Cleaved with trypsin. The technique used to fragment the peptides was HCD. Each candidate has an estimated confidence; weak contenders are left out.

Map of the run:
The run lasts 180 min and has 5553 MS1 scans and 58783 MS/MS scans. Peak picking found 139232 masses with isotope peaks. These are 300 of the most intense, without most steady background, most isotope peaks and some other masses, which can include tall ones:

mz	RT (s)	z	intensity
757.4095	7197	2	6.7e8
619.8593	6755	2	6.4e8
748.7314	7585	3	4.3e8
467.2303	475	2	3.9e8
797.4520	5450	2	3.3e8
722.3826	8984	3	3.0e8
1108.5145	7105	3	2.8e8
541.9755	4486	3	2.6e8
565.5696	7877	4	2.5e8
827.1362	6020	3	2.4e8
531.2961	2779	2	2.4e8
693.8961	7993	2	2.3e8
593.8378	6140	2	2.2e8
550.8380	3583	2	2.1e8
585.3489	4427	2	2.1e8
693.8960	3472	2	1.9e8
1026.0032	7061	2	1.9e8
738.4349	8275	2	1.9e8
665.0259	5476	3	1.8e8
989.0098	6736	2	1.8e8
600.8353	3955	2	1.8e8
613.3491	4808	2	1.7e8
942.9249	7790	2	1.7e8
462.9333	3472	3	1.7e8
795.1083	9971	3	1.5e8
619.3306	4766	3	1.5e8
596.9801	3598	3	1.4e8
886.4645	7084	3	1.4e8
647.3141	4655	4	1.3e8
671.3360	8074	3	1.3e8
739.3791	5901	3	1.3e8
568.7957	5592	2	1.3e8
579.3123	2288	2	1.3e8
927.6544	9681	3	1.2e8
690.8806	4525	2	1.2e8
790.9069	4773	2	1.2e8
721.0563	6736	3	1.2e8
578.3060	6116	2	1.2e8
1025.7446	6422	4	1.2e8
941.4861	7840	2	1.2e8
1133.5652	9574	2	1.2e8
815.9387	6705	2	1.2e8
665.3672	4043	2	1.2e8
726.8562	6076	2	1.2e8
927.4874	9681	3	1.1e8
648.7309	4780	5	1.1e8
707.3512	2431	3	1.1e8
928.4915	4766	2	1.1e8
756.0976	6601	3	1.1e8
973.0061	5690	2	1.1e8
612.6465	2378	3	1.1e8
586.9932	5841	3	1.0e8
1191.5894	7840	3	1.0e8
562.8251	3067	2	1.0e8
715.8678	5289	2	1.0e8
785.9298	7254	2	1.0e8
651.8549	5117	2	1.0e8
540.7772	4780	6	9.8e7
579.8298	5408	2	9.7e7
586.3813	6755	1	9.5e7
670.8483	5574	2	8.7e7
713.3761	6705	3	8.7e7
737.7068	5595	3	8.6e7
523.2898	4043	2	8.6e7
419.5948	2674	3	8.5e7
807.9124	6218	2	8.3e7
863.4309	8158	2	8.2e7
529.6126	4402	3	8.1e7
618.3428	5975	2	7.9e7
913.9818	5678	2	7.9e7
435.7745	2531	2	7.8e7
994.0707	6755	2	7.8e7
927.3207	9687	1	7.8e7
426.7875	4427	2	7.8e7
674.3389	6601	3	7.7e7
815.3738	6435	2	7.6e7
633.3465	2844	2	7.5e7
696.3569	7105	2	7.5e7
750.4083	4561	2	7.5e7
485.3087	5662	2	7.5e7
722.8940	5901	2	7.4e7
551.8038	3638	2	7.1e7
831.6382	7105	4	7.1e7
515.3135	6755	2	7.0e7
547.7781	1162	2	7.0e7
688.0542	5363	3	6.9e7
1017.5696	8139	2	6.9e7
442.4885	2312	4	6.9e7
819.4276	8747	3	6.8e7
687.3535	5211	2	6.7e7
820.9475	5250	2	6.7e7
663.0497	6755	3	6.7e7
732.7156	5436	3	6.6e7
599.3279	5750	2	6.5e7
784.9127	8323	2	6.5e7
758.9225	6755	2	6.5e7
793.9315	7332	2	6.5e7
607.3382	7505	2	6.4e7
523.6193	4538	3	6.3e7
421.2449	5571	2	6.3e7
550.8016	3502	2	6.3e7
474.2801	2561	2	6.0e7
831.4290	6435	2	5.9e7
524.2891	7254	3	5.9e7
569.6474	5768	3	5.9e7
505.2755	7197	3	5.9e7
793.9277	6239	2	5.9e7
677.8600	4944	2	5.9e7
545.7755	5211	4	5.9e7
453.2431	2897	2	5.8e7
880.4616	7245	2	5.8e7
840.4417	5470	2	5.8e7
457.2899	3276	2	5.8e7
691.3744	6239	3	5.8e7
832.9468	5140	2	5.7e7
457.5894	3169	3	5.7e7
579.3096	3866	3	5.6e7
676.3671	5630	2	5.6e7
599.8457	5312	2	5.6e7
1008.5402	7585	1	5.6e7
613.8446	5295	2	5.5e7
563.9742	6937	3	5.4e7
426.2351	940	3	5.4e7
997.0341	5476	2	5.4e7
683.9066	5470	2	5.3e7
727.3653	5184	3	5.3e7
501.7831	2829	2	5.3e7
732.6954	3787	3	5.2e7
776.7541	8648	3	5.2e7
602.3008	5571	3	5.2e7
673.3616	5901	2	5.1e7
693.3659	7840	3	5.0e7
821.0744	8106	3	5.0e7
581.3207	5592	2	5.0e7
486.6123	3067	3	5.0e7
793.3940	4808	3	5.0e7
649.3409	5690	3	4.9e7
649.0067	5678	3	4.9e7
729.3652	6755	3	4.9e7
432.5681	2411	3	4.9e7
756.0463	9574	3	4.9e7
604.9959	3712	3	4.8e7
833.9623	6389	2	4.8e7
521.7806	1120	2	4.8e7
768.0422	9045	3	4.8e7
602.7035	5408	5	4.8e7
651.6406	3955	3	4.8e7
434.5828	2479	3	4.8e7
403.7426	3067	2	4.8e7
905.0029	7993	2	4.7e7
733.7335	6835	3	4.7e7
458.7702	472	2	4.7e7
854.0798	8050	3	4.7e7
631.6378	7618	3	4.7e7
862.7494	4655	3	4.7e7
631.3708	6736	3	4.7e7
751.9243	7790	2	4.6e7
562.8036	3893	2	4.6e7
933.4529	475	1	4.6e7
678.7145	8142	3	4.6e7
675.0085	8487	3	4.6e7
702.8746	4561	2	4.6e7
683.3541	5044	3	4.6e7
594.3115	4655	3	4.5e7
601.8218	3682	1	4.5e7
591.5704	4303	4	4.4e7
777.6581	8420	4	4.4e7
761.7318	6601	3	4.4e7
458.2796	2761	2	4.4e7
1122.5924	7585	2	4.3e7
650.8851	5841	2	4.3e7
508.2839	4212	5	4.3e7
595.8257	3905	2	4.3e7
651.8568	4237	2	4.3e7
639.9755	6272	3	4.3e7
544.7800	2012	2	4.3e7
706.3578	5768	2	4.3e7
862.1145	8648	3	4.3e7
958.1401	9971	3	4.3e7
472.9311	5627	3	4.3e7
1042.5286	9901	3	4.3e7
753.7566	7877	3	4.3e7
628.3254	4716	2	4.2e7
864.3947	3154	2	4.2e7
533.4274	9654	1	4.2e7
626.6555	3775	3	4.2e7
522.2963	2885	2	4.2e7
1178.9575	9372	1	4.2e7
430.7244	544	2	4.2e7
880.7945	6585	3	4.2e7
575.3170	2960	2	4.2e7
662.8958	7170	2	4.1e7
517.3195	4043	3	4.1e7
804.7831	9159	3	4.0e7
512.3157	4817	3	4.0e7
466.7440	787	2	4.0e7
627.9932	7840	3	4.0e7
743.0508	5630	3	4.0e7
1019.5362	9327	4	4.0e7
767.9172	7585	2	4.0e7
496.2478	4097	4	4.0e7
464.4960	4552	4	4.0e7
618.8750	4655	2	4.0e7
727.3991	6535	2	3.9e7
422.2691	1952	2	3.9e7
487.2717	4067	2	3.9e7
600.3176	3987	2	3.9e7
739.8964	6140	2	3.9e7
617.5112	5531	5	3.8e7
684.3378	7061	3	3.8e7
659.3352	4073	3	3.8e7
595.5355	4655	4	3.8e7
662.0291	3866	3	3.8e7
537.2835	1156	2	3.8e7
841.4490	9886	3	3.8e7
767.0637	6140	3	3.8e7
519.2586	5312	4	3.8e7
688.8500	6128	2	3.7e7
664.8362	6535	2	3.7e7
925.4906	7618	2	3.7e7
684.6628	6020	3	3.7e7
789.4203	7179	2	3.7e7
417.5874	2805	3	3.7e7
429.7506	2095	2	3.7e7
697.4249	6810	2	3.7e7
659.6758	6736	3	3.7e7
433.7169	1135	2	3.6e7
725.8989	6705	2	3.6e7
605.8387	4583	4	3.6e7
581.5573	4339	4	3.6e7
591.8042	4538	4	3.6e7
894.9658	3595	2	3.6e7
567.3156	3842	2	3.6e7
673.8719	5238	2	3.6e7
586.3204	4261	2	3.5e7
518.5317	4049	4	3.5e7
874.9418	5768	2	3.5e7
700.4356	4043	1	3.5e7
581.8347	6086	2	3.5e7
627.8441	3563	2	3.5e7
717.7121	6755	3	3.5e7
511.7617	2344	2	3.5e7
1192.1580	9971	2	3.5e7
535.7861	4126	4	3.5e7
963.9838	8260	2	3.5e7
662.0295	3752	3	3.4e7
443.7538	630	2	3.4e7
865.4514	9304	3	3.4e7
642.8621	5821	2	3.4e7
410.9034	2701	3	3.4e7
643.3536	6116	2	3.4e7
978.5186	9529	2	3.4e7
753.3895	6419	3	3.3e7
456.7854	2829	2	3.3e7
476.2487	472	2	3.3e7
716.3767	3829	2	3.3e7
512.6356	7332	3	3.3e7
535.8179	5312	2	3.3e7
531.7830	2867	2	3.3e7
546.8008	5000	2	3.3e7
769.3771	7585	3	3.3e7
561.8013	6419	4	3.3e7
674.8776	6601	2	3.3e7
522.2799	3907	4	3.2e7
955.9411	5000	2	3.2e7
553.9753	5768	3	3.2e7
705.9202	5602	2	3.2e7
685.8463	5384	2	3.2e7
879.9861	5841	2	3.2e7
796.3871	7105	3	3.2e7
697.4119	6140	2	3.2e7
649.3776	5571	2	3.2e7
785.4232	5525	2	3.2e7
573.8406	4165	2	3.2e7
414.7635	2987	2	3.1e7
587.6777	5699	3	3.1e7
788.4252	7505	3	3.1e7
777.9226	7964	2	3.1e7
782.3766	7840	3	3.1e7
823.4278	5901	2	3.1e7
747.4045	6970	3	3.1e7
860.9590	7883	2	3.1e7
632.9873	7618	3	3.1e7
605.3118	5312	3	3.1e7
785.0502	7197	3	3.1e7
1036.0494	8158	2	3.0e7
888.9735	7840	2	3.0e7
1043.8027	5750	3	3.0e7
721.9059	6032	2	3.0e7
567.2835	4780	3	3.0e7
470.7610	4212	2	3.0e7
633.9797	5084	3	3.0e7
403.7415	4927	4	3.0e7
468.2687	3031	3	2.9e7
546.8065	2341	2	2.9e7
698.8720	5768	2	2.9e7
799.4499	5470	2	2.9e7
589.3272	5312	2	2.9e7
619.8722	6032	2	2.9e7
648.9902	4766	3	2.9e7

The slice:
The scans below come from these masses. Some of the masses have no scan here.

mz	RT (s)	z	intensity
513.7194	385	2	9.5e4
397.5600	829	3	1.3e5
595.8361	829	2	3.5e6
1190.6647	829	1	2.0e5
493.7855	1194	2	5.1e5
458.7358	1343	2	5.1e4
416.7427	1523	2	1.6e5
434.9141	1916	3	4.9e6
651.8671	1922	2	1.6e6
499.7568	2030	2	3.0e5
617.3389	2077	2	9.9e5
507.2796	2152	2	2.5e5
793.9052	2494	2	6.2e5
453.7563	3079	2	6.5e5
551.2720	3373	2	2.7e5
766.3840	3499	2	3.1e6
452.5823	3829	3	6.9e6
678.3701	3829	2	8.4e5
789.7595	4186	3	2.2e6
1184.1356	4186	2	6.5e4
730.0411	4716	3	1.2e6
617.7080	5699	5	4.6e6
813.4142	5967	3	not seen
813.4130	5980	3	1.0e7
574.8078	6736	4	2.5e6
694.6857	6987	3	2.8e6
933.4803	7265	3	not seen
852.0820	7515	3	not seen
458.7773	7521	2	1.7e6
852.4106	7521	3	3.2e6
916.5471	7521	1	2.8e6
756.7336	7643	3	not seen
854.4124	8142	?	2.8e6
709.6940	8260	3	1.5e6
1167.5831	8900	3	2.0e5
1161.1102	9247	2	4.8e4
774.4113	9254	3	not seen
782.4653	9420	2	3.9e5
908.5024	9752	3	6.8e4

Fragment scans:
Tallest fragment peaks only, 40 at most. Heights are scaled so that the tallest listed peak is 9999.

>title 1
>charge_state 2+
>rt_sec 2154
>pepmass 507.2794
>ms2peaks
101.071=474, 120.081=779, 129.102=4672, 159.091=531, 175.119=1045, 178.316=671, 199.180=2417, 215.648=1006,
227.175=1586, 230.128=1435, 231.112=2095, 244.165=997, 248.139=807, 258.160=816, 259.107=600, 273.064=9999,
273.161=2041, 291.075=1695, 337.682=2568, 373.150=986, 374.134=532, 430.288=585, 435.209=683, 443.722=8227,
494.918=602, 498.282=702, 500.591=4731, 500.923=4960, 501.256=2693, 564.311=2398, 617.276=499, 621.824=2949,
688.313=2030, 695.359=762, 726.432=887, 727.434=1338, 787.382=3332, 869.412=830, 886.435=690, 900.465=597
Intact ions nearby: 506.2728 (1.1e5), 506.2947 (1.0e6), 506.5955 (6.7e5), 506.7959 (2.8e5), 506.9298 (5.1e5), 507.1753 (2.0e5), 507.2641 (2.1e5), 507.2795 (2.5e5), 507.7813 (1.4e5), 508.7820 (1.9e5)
Fragment matches: 129.102 y1-H2O, 199.180 a2, 227.175 b2, 244.165 y2, 617.276 y5, 688.313 y6, 787.382 y7, 900.465 y8
Peptide call: LLVAEDEPK, probability 95%

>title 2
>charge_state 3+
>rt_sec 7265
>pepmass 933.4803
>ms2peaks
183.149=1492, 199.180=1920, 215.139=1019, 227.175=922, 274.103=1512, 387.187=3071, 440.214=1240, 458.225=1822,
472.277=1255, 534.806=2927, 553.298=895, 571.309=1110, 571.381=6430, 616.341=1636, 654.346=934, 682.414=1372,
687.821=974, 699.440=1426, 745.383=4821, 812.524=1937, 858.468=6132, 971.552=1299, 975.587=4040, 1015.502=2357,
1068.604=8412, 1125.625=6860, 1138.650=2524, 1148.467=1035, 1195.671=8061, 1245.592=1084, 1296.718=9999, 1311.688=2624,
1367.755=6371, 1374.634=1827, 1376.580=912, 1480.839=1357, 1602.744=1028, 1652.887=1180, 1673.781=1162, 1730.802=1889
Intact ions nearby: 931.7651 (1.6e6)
Fragment matches: 199.180 a2, 227.175 b2, 534.806 y9 2+, 616.341 y5, 687.821 b12 2+, 745.383 y6, 858.468 y7, 971.552 y8, 1015.502 b9, 1068.604 y9, 1125.625 y10, 1245.592 b11, 1311.688 y12, 1374.634 b12, 1602.744 b14, 1673.781 b15, 1730.802 b16
Peptide call: LIGATC[Carbamidomethyl]HYVTEELDAGPIIEQDVVR, probability 90%

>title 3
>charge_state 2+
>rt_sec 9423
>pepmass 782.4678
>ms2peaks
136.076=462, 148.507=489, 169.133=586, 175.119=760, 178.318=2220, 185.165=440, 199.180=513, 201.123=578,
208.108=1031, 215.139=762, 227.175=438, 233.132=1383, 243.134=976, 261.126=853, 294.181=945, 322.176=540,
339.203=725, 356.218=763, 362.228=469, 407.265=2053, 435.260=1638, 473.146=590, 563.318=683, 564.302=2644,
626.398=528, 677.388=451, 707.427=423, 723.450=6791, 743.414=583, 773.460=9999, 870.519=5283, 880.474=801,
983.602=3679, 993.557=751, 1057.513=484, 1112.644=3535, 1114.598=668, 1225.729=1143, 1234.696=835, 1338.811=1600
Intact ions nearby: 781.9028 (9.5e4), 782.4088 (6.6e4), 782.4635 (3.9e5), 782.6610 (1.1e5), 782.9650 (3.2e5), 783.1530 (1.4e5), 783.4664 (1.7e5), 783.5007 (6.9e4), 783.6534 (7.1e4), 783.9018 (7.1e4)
Fragment matches: 175.119 y1, 199.180 int LL-CO, 208.108 b2-H2O, 215.139 int LE-CO, 227.175 int LL, 243.134 int LE, 322.176 b3-NH3, 339.203 b3, 356.218 int LLE, 362.228 y7 2+, 435.260 b4-NH3, 563.318 b5-H2O, 564.302 b5-NH3, 626.398 y6, 677.388 b6-NH3, 723.450 y7, 773.460 precursor-H2O 2+, 870.519 y8, 983.602 y9, 1112.644 y10, 1225.729 y11, 1338.811 y12
Peptide call: QPLLEIFPPALLGR, probability 99%

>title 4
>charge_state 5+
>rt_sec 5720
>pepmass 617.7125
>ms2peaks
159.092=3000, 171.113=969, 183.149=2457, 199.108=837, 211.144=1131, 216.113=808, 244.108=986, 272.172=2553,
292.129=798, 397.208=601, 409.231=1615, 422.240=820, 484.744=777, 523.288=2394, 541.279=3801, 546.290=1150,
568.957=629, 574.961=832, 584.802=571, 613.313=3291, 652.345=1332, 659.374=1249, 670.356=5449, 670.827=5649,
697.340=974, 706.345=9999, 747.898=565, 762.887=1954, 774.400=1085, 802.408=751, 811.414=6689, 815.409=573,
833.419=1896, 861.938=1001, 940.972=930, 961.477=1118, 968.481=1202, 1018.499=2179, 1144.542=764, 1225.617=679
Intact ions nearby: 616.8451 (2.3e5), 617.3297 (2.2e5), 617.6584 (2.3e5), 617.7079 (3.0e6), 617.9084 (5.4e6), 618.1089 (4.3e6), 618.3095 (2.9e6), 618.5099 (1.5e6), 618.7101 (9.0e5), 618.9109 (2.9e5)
Fragment matches: no ion series assigned
Peptide call: no confident match

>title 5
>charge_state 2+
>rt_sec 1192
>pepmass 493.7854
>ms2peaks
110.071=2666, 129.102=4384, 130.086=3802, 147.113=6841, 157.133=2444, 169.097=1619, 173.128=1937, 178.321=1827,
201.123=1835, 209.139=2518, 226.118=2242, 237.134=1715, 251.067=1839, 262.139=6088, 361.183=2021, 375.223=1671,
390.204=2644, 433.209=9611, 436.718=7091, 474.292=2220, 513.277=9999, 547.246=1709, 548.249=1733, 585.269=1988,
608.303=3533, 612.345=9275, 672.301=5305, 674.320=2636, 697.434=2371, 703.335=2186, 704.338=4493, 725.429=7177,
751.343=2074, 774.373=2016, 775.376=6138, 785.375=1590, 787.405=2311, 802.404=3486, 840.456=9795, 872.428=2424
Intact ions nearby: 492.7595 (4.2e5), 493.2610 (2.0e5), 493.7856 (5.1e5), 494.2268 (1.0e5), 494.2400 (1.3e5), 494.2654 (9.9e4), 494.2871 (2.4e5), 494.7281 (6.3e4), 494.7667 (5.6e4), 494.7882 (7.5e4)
Fragment matches: 129.102 y1-H2O, 130.086 y1-NH3, 147.113 y1, 262.139 y2, 375.223 y3, 474.292 y4, 513.277 b4, 612.345 b5, 697.434 a6, 725.429 b6, 840.456 b7
Peptide call: RQLDVLDK, probability 99%
Probably co-isolated: IPAGVADGER (2+), giving 361.183 y3, 547.246 y5, 703.335 y7, 774.373 y8

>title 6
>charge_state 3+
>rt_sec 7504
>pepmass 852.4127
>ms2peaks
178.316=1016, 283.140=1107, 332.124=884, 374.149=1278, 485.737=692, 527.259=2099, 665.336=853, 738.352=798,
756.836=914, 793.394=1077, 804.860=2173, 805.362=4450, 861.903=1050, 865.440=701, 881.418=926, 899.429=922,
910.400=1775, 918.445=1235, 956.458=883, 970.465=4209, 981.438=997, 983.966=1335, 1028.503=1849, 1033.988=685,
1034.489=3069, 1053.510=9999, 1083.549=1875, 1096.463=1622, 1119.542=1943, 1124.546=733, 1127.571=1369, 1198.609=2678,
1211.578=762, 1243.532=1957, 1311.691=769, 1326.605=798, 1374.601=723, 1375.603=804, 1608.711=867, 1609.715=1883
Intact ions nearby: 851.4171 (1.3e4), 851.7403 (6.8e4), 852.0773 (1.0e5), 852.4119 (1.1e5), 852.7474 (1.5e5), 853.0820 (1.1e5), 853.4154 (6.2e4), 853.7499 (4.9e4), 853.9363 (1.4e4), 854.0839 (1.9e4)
Fragment matches: 738.352 y7, 865.440 b8, 910.400 y9, 981.438 y10, 1028.503 b9, 1096.463 y11, 1127.571 b10, 1198.609 b11, 1211.578 y23-NH3 2+, 1243.532 y12, 1311.691 b12
Peptide call: DLLDHGTLYVAIFDAGDGNADHPK picked at isotope +1, probability 85%

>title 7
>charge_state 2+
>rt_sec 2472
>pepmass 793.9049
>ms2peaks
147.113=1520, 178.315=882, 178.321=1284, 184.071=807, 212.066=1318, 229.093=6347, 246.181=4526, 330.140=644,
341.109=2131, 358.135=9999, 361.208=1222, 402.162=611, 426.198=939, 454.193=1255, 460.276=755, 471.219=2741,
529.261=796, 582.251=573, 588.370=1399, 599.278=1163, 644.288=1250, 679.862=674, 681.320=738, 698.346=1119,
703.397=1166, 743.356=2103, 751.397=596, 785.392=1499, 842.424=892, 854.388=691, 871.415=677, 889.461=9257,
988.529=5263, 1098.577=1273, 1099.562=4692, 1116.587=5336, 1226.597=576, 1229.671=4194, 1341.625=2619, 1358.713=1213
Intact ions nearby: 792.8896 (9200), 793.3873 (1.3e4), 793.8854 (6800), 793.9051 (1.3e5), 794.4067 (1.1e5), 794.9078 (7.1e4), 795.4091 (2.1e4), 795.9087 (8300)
Fragment matches: 147.113 y1, 212.066 b2-NH3, 229.093 b2, 246.181 y2, 330.140 a3, 341.109 b3-NH3, 358.135 b3, 361.208 y3, 454.193 b4-NH3, 460.276 y4, 471.219 b4, 582.251 b5-NH3, 588.370 y5, 599.278 b5, 679.862 y12 2+, 681.320 b6-NH3, 698.346 b6, 703.397 y6, 785.392 precursor-NH3 2+, 889.461 y8, 988.529 y9, 1098.577 y10-H2O, 1099.562 y10-NH3, 1116.587 y10, 1226.597 b11, 1229.671 y11, 1341.625 b12, 1358.713 y12
Peptide call: NNEIQVGEDKVDVK, probability 99%

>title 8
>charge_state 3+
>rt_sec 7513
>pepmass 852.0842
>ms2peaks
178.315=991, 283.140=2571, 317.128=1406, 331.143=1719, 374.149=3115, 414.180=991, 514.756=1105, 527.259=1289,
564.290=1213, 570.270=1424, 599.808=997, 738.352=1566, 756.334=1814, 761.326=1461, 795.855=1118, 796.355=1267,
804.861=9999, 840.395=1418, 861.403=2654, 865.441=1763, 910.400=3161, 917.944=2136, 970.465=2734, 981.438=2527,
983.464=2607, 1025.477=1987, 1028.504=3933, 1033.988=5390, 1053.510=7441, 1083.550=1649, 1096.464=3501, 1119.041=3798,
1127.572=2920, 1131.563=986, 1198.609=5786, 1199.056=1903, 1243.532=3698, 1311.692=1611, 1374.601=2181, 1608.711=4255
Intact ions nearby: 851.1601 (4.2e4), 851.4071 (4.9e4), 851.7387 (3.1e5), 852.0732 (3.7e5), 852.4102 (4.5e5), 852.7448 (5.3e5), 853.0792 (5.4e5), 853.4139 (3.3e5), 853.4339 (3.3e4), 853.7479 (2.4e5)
Fragment matches: 514.756 b9 2+, 564.290 b10 2+, 599.808 b11 2+, 865.441 b8, 910.400 y9, 981.438 y10, 1028.504 b9, 1096.464 y11, 1127.572 b10, 1198.609 b11, 1243.532 y12, 1311.692 b12
Peptide call: DLLDHGTLYVAIFDAGNGDADHPK, probability 45%; DLLDHGTLYVAIFDAGDGNADHPK, probability 45%
The evidence is split between these peptides.

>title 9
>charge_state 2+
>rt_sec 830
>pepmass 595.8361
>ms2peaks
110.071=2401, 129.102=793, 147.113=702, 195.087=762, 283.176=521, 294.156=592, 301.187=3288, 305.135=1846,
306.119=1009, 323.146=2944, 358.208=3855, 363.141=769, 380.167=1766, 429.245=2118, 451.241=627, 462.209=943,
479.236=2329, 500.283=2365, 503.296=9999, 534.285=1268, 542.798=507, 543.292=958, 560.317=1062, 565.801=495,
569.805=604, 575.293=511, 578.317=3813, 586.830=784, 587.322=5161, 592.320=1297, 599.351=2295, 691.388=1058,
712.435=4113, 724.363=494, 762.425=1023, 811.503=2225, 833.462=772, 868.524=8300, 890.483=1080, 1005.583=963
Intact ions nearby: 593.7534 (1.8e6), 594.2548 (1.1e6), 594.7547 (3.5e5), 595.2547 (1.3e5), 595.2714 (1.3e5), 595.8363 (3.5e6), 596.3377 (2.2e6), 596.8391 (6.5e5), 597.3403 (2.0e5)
Fragment matches: 110.071 Imm-H, 129.102 y1-H2O, 147.113 y1, 195.087 int HG, 283.176 y3-H2O, 294.156 int HGV, 301.187 y3, 305.135 b3-H2O, 306.119 b3-NH3, 323.146 b3, 358.208 y4, 363.141 b4-NH3, 380.167 b4, 429.245 y5, 451.241 a5, 462.209 b5-NH3, 479.236 b5, 500.283 y6, 503.296 y11 2+, 560.317 y12 2+, 575.293 b6-NH3, 586.830 precursor-H2O 2+, 587.322 precursor-NH3 2+, 592.320 b6, 599.351 y7, 691.388 b7, 712.435 y8, 762.425 b8, 811.503 y9, 833.462 b9, 868.524 y10, 890.483 b10, 1005.583 y11
Peptide call: ANHGVIVAAGPGK, probability 99%

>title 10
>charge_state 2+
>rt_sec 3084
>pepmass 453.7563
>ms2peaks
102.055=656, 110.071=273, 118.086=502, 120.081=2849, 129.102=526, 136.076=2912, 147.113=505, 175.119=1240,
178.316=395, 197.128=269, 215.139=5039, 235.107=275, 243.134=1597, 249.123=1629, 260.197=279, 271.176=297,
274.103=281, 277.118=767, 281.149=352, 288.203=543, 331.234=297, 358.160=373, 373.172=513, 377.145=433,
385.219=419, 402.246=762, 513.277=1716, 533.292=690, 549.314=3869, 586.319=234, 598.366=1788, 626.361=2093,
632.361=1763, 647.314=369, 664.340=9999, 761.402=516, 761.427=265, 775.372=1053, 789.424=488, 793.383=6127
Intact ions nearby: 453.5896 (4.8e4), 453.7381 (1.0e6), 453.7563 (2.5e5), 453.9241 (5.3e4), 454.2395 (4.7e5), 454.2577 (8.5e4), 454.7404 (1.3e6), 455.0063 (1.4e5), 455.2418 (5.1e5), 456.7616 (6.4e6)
Fragment matches: no ion series assigned
Peptide call: not identified

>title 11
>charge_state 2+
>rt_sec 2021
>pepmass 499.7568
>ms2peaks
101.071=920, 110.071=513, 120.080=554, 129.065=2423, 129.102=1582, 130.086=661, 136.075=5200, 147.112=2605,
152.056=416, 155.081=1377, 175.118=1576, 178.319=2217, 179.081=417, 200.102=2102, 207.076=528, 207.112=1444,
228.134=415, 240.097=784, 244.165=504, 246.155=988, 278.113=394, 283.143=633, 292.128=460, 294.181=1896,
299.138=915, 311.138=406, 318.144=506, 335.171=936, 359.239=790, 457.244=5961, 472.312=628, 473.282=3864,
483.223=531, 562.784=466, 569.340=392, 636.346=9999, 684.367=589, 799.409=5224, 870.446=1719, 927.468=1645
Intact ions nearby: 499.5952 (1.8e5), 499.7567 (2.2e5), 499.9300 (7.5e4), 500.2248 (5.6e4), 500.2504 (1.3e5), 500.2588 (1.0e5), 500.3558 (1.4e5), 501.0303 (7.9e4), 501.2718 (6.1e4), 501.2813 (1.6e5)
Fragment matches: 101.071 a2, 129.065 b2, 136.075 Imm-Y, 175.118 y1, 200.102 b3, 228.134 int NI, 246.155 y2, 278.113 int YN, 292.128 int GAY, 359.239 y3, 473.282 y4, 636.346 y5, 799.409 y6, 870.446 y7, 927.468 y8
Peptide call: AGAYYNIAR, probability 99%

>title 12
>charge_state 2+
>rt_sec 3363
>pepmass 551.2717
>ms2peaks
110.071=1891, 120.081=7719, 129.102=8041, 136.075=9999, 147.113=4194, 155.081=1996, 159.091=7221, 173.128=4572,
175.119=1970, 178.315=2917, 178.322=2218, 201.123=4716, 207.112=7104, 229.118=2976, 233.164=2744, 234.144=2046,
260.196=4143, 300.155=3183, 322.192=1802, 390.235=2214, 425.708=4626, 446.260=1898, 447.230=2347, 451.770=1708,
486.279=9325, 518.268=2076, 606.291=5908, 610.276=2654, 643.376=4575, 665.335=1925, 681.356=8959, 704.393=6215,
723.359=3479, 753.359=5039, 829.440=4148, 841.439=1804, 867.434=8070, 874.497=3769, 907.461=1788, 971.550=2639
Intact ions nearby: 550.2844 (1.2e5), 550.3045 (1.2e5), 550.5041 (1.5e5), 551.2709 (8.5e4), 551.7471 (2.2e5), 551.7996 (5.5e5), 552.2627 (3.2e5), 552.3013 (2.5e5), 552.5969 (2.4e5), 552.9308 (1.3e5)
Fragment matches: 129.102 y1-H2O, 136.075 Imm-Y, 147.113 y1, 159.091 Imm-W, 207.112 a2, 234.144 y2, 390.235 y4, 425.708 y8-NH3 2+, 681.356 y7, 867.434 y8
Peptide call: AYWGAYGVSK, probability 85%

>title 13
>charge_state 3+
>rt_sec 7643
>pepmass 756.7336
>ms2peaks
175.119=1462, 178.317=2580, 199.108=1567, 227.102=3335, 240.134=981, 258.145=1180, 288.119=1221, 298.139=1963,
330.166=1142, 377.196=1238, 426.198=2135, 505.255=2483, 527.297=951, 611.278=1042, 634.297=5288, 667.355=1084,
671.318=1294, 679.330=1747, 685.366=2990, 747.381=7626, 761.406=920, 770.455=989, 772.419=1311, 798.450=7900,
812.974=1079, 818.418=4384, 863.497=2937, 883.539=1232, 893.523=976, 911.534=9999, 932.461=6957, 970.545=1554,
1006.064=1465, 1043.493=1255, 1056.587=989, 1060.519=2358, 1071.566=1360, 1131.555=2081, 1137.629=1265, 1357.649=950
Fragment matches: 175.119 y1, 199.108 int PE-CO, 227.102 int PE, 298.139 int PEA, 377.196 y3, 426.198 int PEAQ, 505.255 y4, 527.297 b4, 611.278 int PEAQNA, 634.297 y5, 667.355 b6-H2O, 679.330 y12 2+, 685.366 b6, 747.381 y6, 761.406 b14 2+, 770.455 a7, 798.450 b7, 818.418 y7, 883.539 a8, 893.523 b8-H2O, 911.534 b8, 932.461 y8, 1043.493 y9-NH3, 1060.519 y9, 1131.555 y10, 1137.629 b10, 1357.649 y12
Peptide call: LYIHSALLPEAQNALEQAMR, probability 99%

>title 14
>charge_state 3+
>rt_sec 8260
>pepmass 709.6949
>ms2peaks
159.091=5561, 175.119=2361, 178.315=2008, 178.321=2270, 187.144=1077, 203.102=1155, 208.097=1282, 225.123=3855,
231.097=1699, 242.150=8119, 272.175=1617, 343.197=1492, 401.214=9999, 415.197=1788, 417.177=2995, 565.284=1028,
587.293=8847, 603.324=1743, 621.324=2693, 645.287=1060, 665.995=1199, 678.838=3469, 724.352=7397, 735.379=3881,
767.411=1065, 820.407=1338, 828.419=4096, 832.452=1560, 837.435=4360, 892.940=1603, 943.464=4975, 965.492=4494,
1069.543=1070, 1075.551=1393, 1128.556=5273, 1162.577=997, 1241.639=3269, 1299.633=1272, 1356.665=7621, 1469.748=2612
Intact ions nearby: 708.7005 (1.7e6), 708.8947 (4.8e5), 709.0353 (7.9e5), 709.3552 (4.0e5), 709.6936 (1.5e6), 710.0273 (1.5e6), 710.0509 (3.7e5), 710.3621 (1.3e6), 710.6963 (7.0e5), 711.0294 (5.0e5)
Fragment matches: no ion series assigned
Peptide call: unassigned

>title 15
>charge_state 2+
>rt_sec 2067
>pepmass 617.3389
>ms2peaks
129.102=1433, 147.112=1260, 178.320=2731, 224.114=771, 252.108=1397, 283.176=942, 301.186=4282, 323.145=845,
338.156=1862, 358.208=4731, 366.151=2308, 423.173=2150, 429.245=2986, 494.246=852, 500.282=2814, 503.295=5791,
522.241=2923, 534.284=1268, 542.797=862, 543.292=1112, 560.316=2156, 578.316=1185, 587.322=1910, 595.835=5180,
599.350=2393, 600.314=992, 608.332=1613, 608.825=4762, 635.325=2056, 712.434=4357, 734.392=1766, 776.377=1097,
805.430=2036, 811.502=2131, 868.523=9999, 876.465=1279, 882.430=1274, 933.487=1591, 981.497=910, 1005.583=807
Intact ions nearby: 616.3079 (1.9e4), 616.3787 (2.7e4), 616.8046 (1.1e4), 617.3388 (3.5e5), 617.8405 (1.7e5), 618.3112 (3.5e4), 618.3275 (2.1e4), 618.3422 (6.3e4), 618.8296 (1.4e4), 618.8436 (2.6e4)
Compared with scan 9, the neutral mass is about 43.01 Da heavier. Recurring here: that scan's y6, y7, y8, y9, y10, y11, y11 2+ and y12 2+. Shifted by that mass: scan 9's b3 to 366.151, b4 to 423.173, b5 to 522.241, b6 to 635.325, b7 to 734.392.
Fragment matches: 129.102 y1-H2O, 147.112 y1, 224.114 int NH-CO, 252.108 int NH, 283.176 y3-H2O, 301.186 y3, 338.156 a3, 358.208 y4, 366.151 b3, 423.173 b4, 429.245 y5, 494.246 a5, 500.282 y6, 503.295 y11 2+, 522.241 b5, 560.316 y12 2+, 599.350 y7, 608.332 precursor-H2O 2+, 608.825 precursor-NH3 2+, 635.325 b6, 712.434 y8, 734.392 b7, 805.430 b8, 811.502 y9, 868.523 y10, 876.465 b9, 933.487 b10, 1005.583 y11
Peptide call: [Carbamyl]-ANHGVIVAAGPGK, probability 85%

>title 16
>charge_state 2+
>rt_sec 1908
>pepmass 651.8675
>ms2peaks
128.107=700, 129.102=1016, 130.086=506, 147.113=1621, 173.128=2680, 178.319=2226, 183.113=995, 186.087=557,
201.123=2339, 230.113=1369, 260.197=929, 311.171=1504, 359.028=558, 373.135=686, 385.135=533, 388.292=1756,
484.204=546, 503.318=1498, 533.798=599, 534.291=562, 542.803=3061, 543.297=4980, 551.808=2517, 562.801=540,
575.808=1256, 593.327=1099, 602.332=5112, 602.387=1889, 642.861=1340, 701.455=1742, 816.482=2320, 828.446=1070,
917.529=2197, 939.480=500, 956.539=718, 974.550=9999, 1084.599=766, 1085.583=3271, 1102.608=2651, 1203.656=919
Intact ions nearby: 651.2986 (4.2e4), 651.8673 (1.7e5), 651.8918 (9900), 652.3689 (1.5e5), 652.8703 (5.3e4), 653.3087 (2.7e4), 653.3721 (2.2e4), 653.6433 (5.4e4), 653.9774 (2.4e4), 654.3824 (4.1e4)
Fragment matches: 129.102 y1-H2O, 130.086 y1-NH3, 147.113 y1, 173.128 a2, 183.113 b2-H2O, 186.087 int QG, 201.123 b2, 230.113 int TQ, 260.197 y2, 311.171 b3-H2O, 388.292 y3, 503.318 y4, 542.803 y10-H2O 2+, 543.297 y10-NH3 2+, 551.808 y10 2+, 593.327 y11-H2O 2+, 602.332 y11 2+, 602.387 y5, 642.861 precursor-H2O 2+, 701.455 y6, 816.482 y7, 917.529 y8, 956.539 y9-H2O, 974.550 y9, 1084.599 y10-H2O, 1085.583 y10-NH3, 1102.608 y10, 1203.656 y11
Peptide call: VTQGTDVVDKIK, probability 99%

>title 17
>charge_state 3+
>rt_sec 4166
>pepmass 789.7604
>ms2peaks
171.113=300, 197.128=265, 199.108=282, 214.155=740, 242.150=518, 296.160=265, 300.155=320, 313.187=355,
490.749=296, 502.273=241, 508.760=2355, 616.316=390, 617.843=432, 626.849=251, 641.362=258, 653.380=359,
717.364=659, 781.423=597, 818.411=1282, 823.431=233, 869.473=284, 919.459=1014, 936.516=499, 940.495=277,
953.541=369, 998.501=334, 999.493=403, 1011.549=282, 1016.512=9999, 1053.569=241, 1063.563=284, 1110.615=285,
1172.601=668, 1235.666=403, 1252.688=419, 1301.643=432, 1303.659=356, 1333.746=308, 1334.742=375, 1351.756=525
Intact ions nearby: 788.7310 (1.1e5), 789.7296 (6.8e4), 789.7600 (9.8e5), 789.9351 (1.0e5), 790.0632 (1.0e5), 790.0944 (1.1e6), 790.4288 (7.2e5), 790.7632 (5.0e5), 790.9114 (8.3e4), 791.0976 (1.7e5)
Fragment matches: 171.113 int GI, 197.128 int VP, 199.108 int PT, 214.155 a2, 242.150 b2, 296.160 b3-NH3, 300.155 int IEG, 313.187 b3, 502.273 y4, 508.760 y9 2+, 616.316 y5, 617.843 b13-H2O 2+, 626.849 b13 2+, 717.364 y6, 818.411 y7, 823.431 b9-NH3, 919.459 y8, 936.516 b10-NH3, 953.541 b10, 998.501 y9-H2O, 999.493 y9-NH3, 1016.512 y9, 1063.563 y21 2+, 1172.601 y11, 1235.666 b13-NH3, 1252.688 b13, 1301.643 y12, 1333.746 b14-H2O, 1334.742 b14-NH3, 1351.756 b14
Peptide call: QLAAGDKVGIIEGVPTTTNAQQR, probability 99%

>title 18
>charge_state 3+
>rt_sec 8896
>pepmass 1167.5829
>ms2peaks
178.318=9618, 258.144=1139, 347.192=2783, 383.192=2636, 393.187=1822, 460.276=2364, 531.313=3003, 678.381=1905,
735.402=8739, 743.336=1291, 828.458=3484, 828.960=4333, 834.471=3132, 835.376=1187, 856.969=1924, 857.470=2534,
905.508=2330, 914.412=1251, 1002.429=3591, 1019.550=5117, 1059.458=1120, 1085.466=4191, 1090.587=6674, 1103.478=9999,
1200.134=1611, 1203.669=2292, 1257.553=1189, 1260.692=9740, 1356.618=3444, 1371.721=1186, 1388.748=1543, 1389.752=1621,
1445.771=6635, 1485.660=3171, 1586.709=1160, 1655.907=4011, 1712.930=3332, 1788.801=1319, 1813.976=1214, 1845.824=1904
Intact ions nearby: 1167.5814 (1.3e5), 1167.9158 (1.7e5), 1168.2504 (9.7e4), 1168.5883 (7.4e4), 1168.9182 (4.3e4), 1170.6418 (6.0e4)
Fragment matches: 258.144 y2-H2O, 347.192 y3, 383.192 int PGVE, 393.187 b4, 460.276 y4, 531.313 y5, 678.381 y6, 735.402 y7, 743.336 b14 2+, 828.458 y17 2+, 828.960 y17 2+ isotope, 834.471 y8, 835.376 b16-H2O 2+, 856.969 y18 2+, 857.470 y18 2+ isotope, 905.508 y9, 914.412 b18-H2O 2+, 1002.429 b9, 1019.550 y10, 1085.466 b10-H2O, 1090.587 y11, 1103.478 b10, 1203.669 y12, 1257.553 b12, 1260.692 y13, 1356.618 b13, 1371.721 y14-NH3, 1388.748 y14, 1389.752 y14 isotope, 1445.771 y15, 1485.660 b14, 1586.709 b15, 1655.907 y17, 1712.930 y18, 1788.801 b17, 1813.976 y19, 1845.824 b18
Peptide call: TPGHPEYGYTPGVETTTGPLGQGLANAVGFALAEK, probability 99%

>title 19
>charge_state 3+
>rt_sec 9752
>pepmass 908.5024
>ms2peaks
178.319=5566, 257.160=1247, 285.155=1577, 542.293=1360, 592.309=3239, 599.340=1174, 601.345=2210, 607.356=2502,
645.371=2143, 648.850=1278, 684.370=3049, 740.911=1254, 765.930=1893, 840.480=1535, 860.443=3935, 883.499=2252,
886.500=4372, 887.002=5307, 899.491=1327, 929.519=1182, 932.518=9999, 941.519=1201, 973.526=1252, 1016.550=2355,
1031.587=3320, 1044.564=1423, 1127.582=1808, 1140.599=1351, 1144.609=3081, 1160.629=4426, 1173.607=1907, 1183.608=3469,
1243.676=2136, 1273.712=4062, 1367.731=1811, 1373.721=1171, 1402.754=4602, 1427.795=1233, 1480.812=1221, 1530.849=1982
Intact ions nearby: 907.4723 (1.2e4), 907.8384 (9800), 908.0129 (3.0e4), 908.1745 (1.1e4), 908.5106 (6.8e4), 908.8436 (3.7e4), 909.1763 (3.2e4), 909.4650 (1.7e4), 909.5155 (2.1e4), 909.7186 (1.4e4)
Fragment matches: 285.155 int NGI, 592.309 b10 2+, 601.345 b5, 645.371 y5, 648.850 b11 2+, 684.370 b12 2+, 740.911 b13 2+, 929.519 y8, 1016.550 y9, 1127.582 y10-NH3, 1144.609 y10, 1183.608 b10, 1243.676 y11, 1367.731 b12, 1427.795 y13, 1480.812 b13
Peptide call: RYPLAPLENEIALVQSNGIAQWLK, probability 90%

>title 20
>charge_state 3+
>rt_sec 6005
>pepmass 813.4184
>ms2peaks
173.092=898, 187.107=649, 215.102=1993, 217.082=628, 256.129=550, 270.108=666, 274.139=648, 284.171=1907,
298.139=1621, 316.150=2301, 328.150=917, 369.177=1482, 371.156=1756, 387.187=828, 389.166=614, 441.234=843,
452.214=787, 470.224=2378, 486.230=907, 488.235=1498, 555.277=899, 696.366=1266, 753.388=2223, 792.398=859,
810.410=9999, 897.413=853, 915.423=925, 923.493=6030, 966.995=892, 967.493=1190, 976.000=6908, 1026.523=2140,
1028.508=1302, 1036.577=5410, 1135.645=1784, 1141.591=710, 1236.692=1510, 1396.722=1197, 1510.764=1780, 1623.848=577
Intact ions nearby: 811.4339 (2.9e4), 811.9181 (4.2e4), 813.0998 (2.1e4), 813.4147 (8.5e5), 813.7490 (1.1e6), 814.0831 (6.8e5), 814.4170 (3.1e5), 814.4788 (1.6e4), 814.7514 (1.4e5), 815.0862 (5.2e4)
Fragment matches: 173.092 int TA, 187.107 a2, 215.102 b2, 217.082 int DT, 256.129 int TAT-H2O, 274.139 int TAT, 284.171 y2, 298.139 b3-H2O, 316.150 b3, 328.150 int PTE, 369.177 b4-H2O, 387.187 b4, 389.166 int DTAT, 441.234 int PTEL, 470.224 b5-H2O, 486.230 y4, 488.235 b5, 555.277 int PTELN, 696.366 y6, 753.388 y7, 792.398 y8-H2O, 810.410 y8, 923.493 y9, 966.995 y18-H2O 2+, 967.493 y18-NH3 2+, 976.000 y18 2+, 1026.523 y19 2+, 1036.577 y10, 1135.645 y11, 1236.692 y12, 1396.722 y13, 1510.764 y14, 1623.848 y15
Peptide call: VDTATPTELNC[Carbamidomethyl]TVIIGGPLSDHK, probability 90%

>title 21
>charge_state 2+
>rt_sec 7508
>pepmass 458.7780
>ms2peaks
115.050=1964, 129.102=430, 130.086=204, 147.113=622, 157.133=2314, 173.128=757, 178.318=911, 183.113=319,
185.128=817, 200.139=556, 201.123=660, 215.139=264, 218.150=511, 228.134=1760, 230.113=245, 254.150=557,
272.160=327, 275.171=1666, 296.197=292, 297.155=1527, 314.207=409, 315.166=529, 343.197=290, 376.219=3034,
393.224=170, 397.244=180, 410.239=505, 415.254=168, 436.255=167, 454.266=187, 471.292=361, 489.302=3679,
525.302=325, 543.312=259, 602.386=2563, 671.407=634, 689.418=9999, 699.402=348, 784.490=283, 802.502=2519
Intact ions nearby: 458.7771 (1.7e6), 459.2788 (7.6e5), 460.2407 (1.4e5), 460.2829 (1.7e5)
Fragment matches: 115.050 b1, 129.102 y1-H2O, 130.086 y1-NH3, 147.113 y1, 200.139 a2, 201.123 y2-NH3, 215.139 int LT, 218.150 y2, 228.134 b2, 230.113 int TGA, 254.150 int LTG-H2O, 272.160 int LTG, 275.171 y3, 296.197 int LSL-H2O, 297.155 b3-H2O, 314.207 int LSL, 315.166 b3, 343.197 int LTGA, 376.219 y4, 410.239 b4-H2O, 415.254 int SLLT, 471.292 y5-H2O, 489.302 y5, 602.386 y6, 671.407 y7-H2O, 689.418 y7, 699.402 b7, 784.490 y8-H2O, 802.502 y8
Peptide call: [Carbamyl]-ALSLLTGAK, probability 85%

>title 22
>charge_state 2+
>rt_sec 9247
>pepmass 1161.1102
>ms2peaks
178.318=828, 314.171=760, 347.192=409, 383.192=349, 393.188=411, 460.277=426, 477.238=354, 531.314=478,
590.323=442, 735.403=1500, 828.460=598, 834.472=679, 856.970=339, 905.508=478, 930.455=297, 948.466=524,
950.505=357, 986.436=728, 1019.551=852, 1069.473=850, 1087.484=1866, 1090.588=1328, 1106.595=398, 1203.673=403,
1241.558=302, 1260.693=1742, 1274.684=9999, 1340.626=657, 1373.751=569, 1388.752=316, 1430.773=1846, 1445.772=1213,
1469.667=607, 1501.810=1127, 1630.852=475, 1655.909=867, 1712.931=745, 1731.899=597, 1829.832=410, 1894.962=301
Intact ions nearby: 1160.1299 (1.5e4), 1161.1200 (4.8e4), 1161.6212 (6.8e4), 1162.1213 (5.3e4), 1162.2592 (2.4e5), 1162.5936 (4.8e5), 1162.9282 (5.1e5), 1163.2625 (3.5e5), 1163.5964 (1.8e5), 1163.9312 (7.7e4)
Fragment matches: 314.171 b3, 477.238 y5, 590.323 b5, 930.455 b9-H2O, 948.466 b9, 950.505 y9, 1106.595 y11, 1274.684 y13, 1373.751 y14, 1430.773 y15, 1501.810 y16, 1630.852 y17, 1731.899 b17, 1894.962 y19
Peptide call: LAEIYTEAGVPAGVFNVLTGSGR, probability 99%

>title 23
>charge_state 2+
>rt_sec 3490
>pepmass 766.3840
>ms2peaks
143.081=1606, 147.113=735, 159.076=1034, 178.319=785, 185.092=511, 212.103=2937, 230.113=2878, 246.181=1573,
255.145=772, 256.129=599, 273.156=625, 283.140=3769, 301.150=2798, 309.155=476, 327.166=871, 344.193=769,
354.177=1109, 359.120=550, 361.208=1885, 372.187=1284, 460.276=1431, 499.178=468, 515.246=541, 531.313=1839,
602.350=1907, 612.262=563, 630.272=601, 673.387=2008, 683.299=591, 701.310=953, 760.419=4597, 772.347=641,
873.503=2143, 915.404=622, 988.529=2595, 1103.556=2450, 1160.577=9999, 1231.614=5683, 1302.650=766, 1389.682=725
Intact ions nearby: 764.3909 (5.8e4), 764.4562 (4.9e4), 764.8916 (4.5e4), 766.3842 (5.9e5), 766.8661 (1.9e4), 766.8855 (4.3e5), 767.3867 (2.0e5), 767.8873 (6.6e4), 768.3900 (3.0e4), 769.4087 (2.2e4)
Fragment matches: 143.081 b2, 147.113 y1, 159.076 int AS, 212.103 b3-H2O, 230.113 b3, 246.181 y2, 273.156 a4, 283.140 b4-H2O, 301.150 b4, 344.193 a5, 354.177 b5-H2O, 359.120 int AGDD, 361.208 y3, 372.187 b5, 460.276 y4, 531.313 y5, 602.350 y6, 673.387 y7, 760.419 y8, 772.347 b9, 873.503 y9, 988.529 y10, 1103.556 y11, 1160.577 y12, 1231.614 y13, 1302.650 y14, 1389.682 y15
Peptide call: AASAAGDDLSAAAVDVK, probability 99%

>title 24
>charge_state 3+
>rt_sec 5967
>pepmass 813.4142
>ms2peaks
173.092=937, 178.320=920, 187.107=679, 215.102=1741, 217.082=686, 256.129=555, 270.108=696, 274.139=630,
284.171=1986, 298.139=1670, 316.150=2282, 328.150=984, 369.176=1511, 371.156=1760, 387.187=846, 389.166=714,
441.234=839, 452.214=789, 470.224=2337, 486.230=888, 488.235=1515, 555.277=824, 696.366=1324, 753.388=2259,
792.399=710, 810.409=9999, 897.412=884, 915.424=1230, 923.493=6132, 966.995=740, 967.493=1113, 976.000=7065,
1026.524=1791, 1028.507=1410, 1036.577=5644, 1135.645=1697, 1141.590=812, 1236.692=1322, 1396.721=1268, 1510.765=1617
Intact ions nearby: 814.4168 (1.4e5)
Same precursor as scan 20. Shared peaks include scan 20's y9, y10, y11, y12, y13, y14, y18 2+ and y19 2+.
Fragment matches: 173.092 int TA, 187.107 a2, 215.102 b2, 217.082 int DT, 256.129 int TAT-H2O, 274.139 int TAT, 284.171 y2, 298.139 b3-H2O, 316.150 b3, 328.150 int PTE, 369.176 b4-H2O, 387.187 b4, 389.166 int DTAT, 441.234 int PTEL, 470.224 b5-H2O, 486.230 y4, 488.235 b5, 555.277 int PTELN, 696.366 y6, 753.388 y7, 792.399 y8-H2O, 810.409 y8, 923.493 y9, 966.995 y18-H2O 2+, 967.493 y18-NH3 2+, 976.000 y18 2+, 1026.524 y19 2+, 1036.577 y10, 1135.645 y11, 1236.692 y12, 1396.721 y13, 1510.765 y14
Peptide call: VDTATPTELNC[Carbamidomethyl]TVIIGGPLSDHK, probability 99%

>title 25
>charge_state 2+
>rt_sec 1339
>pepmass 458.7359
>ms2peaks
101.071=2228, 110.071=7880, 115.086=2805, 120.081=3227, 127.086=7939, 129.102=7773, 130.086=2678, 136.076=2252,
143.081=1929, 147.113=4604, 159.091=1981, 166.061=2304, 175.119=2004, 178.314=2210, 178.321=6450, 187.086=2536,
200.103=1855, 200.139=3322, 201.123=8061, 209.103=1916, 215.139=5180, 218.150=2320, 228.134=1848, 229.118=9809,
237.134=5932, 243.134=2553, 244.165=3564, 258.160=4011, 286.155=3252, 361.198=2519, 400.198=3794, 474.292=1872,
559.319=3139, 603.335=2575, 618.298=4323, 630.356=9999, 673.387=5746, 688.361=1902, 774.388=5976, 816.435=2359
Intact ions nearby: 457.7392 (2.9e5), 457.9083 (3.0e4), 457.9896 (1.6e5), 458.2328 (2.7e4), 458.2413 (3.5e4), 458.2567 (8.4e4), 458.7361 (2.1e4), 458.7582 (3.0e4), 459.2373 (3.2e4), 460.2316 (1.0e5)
Fragment matches: 101.071 Imm-Q, 115.086 a2, 143.081 b2, 159.091 Imm-W, 175.119 y1, 200.103 b3, 361.198 y2, 618.298 y4, 774.388 y6
Peptide call: AAGVQEWR, probability 90%

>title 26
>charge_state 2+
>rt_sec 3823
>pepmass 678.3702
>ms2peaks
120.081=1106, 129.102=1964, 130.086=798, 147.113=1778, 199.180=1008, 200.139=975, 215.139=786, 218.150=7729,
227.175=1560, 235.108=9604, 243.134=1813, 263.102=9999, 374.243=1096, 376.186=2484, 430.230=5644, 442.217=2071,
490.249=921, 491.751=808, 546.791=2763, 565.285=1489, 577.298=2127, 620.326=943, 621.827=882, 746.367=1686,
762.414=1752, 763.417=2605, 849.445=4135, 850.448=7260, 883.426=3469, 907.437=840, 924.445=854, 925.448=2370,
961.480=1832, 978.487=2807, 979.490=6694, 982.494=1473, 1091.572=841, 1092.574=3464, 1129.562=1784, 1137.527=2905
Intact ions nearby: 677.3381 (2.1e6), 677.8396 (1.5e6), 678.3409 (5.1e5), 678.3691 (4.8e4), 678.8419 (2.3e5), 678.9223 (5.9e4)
Fragment matches: 120.081 Imm-F, 199.180 a2, 227.175 b2, 374.243 b3, 442.217 y7 2+, 491.751 y8 2+, 565.285 y9 2+, 621.827 y10 2+, 746.367 y6, 883.426 y7, 982.494 y8, 1129.562 y9
Peptide call: ILFVHEDVVER, probability 99%
Probably co-isolated: DFLESGKFPDAK (2+), giving 147.113 y1, 218.150 y2, 263.102 b2, 376.186 b3, 430.230 y4, 577.298 y5, 762.414 y7, 849.445 y8, 924.445 b8, 978.487 y9, 1091.572 y10

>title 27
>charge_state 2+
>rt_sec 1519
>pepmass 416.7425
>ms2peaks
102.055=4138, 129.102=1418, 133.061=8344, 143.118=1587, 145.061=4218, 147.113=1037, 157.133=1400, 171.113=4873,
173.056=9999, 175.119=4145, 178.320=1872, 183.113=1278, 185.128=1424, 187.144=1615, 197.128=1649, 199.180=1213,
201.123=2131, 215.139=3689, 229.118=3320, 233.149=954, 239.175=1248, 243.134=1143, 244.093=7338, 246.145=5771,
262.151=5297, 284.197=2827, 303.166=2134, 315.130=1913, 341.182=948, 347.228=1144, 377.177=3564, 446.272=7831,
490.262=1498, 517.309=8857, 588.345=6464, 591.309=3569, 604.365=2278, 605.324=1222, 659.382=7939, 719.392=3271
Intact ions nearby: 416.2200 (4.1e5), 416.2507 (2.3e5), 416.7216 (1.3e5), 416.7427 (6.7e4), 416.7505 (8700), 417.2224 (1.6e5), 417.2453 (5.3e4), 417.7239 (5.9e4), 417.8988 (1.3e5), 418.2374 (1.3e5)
Fragment matches: 129.102 y1-H2O, 147.113 y1, 201.123 a2, 215.139 y4-NH3 2+, 229.118 b2, 347.228 y3, 604.365 y6, 719.392 y7
Peptide call: LDASVTVK, probability 65%; IDASVTVK, probability 25%
The I/L forms fit the peaks equally well.

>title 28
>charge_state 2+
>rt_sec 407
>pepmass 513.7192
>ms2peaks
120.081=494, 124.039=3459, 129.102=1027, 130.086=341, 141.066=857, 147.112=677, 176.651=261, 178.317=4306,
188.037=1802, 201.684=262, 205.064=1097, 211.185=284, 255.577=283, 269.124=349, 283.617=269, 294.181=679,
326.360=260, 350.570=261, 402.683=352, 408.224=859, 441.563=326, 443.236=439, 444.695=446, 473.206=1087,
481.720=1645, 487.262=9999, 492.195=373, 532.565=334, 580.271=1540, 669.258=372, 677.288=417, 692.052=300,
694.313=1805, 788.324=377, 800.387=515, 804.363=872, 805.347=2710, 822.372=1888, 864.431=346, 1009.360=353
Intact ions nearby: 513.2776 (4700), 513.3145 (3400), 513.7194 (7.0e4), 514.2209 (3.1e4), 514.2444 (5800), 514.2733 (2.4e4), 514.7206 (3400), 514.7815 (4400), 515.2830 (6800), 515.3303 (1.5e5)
Fragment matches: 120.081 Imm-F, 129.102 y1-H2O, 130.086 y1-NH3, 141.066 b2-CH4SO, 147.112 y1, 205.064 b2, 269.124 b3-CH4SO, 294.181 y2, 402.683 y7-H2O 2+, 408.224 y3, 481.720 precursor-CH4SO 2+, 580.271 y5, 669.258 b7-CH4SO, 677.288 y6-NH3, 694.313 y6, 804.363 y7-H2O, 805.347 y7-NH3, 822.372 y7
Peptide call: GM[Oxidation]QNGDNFK, probability 99%

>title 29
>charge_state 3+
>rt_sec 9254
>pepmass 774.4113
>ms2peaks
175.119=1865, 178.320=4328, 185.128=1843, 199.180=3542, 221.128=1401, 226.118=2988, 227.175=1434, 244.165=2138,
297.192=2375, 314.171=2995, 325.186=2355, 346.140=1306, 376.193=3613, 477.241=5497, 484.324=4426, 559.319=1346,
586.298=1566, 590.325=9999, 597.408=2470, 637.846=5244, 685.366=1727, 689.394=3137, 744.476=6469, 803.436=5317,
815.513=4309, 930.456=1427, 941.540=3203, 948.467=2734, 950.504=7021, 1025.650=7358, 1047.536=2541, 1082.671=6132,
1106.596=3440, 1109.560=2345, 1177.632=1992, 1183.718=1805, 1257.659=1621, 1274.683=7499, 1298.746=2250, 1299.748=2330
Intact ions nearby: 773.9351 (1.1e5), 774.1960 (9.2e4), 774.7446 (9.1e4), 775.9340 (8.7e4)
The same neutral mass as scan 22, in a different charge state and at about the same time. The peaks in common include scan 22's b3, b9, y5, y9, y11 and y13.
Fragment matches: 175.119 y1, 185.128 b2, 226.118 int PAG, 314.171 b3, 325.186 int AGVP, 376.193 y4, 477.241 y5, 586.298 int PAGVFN, 637.846 y13 2+, 689.394 y7, 803.436 y8, 930.456 b9-H2O, 948.467 b9, 950.504 y9, 1047.536 b10, 1106.596 y11, 1177.632 y12, 1257.659 y13-NH3, 1274.683 y13
Peptide call: LAEIYTEAGVPAGVFNVLTGSGR, probability 99%
Probably co-isolated: FTDTGPLAFLPLVR (2+), giving 484.324 y4, 597.408 y5, 744.476 y6, 815.513 y7, 1025.650 y9, 1082.671 y10, 1183.718 y11, 1298.746 y12

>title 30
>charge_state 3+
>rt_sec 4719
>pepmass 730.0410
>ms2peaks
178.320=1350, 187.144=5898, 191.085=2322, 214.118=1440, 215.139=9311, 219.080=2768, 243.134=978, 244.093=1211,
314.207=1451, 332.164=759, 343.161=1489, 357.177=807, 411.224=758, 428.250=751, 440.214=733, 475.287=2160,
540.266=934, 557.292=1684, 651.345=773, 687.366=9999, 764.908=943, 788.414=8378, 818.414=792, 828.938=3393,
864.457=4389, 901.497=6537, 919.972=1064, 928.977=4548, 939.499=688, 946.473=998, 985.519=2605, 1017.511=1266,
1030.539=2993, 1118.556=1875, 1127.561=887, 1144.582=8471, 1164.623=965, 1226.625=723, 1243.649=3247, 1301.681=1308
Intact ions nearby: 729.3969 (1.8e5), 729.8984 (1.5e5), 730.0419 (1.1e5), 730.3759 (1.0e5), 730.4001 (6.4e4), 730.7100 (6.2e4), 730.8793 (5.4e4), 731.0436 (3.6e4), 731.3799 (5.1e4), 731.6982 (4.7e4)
Fragment matches: 191.085 a2, 219.080 b2, 332.164 b3, 357.177 int DQL, 651.345 y11 2+, 764.908 y14 2+, 828.938 y16 2+, 864.457 y17 2+, 919.972 y18-H2O 2+, 928.977 y18 2+, 985.519 y19 2+, 1164.623 y10, 1301.681 y11
Peptide call: SMIEAGAAGVHFEDQLASVKK, probability 90%

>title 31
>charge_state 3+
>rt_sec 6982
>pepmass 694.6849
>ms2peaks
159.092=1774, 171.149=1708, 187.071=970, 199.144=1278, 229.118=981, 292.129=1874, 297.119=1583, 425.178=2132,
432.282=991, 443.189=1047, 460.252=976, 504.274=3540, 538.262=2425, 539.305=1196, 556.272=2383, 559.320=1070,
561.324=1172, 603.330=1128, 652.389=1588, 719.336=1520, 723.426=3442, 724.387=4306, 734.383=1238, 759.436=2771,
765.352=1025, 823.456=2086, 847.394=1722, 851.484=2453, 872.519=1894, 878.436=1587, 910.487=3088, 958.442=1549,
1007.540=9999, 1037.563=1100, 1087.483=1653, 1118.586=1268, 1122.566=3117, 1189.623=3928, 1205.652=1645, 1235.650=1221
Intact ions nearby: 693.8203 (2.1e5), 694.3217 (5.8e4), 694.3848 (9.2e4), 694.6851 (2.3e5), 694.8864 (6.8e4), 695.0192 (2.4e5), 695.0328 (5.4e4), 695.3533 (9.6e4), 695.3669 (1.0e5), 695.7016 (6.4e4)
Fragment matches: 187.071 b2, 229.118 int ID, 292.129 int YQ, 297.119 b3-H2O, 425.178 b4-H2O, 432.282 y4, 443.189 b4, 504.274 y9 2+, 538.262 b5-H2O, 556.272 b5, 561.324 y5, 719.336 b6, 724.387 y6, 823.456 y7, 847.394 b7, 910.487 y8, 1007.540 y9, 1122.566 y10, 1235.650 y11
Peptide call: EGQQLYQIDPSVYEATLK, probability 99%
Probably co-isolated: VVADMLTVVGIDR (2+), giving 199.144 b2, 460.252 y4, 559.320 y5, 759.436 y7, 872.519 y8, 1118.586 y10, 1189.623 y11

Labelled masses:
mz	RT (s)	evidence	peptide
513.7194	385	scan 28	GM[Oxidation]QNGDNFK
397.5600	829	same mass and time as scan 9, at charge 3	ANHGVIVAAGPGK
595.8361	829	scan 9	ANHGVIVAAGPGK
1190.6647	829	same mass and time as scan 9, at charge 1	ANHGVIVAAGPGK
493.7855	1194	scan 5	RQLDVLDK
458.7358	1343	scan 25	AAGVQEWR
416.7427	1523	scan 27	LDASVTVK (I or L uncertain)
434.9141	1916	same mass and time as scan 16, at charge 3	VTQGTDVVDKIK
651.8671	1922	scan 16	VTQGTDVVDKIK
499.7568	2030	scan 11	AGAYYNIAR
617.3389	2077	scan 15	[Carbamyl]-ANHGVIVAAGPGK
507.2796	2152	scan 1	LLVAEDEPK
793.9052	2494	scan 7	NNEIQVGEDKVDVK
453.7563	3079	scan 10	unlabelled
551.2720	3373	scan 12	AYWGAYGVSK
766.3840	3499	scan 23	AASAAGDDLSAAAVDVK
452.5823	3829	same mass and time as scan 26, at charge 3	ILFVHEDVVER
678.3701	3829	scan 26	ILFVHEDVVER
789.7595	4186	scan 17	QLAAGDKVGIIEGVPTTTNAQQR
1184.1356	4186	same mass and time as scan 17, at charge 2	QLAAGDKVGIIEGVPTTTNAQQR
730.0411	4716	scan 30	SMIEAGAAGVHFEDQLASVKK
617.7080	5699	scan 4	unlabelled
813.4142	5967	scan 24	VDTATPTELNC[Carbamidomethyl]TVIIGGPLSDHK
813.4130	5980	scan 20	VDTATPTELNC[Carbamidomethyl]TVIIGGPLSDHK
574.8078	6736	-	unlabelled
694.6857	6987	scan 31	EGQQLYQIDPSVYEATLK
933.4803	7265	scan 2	LIGATC[Carbamidomethyl]HYVTEELDAGPIIEQDVVR
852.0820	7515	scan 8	DLLDHGTLYVAIFDAGNGDADHPK (only a guess)
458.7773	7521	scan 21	[Carbamyl]-ALSLLTGAK
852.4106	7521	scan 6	DLLDHGTLYVAIFDAGDGNADHPK picked at isotope +1
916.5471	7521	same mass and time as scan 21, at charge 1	[Carbamyl]-ALSLLTGAK
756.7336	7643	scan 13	LYIHSALLPEAQNALEQAMR
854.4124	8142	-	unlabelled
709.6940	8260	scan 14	unlabelled
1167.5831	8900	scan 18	TPGHPEYGYTPGVETTTGPLGQGLANAVGFALAEK
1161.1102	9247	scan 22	LAEIYTEAGVPAGVFNVLTGSGR
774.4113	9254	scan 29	LAEIYTEAGVPAGVFNVLTGSGR
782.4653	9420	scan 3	QPLLEIFPPALLGR
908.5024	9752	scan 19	RYPLAPLENEIALVQSNGIAQWLK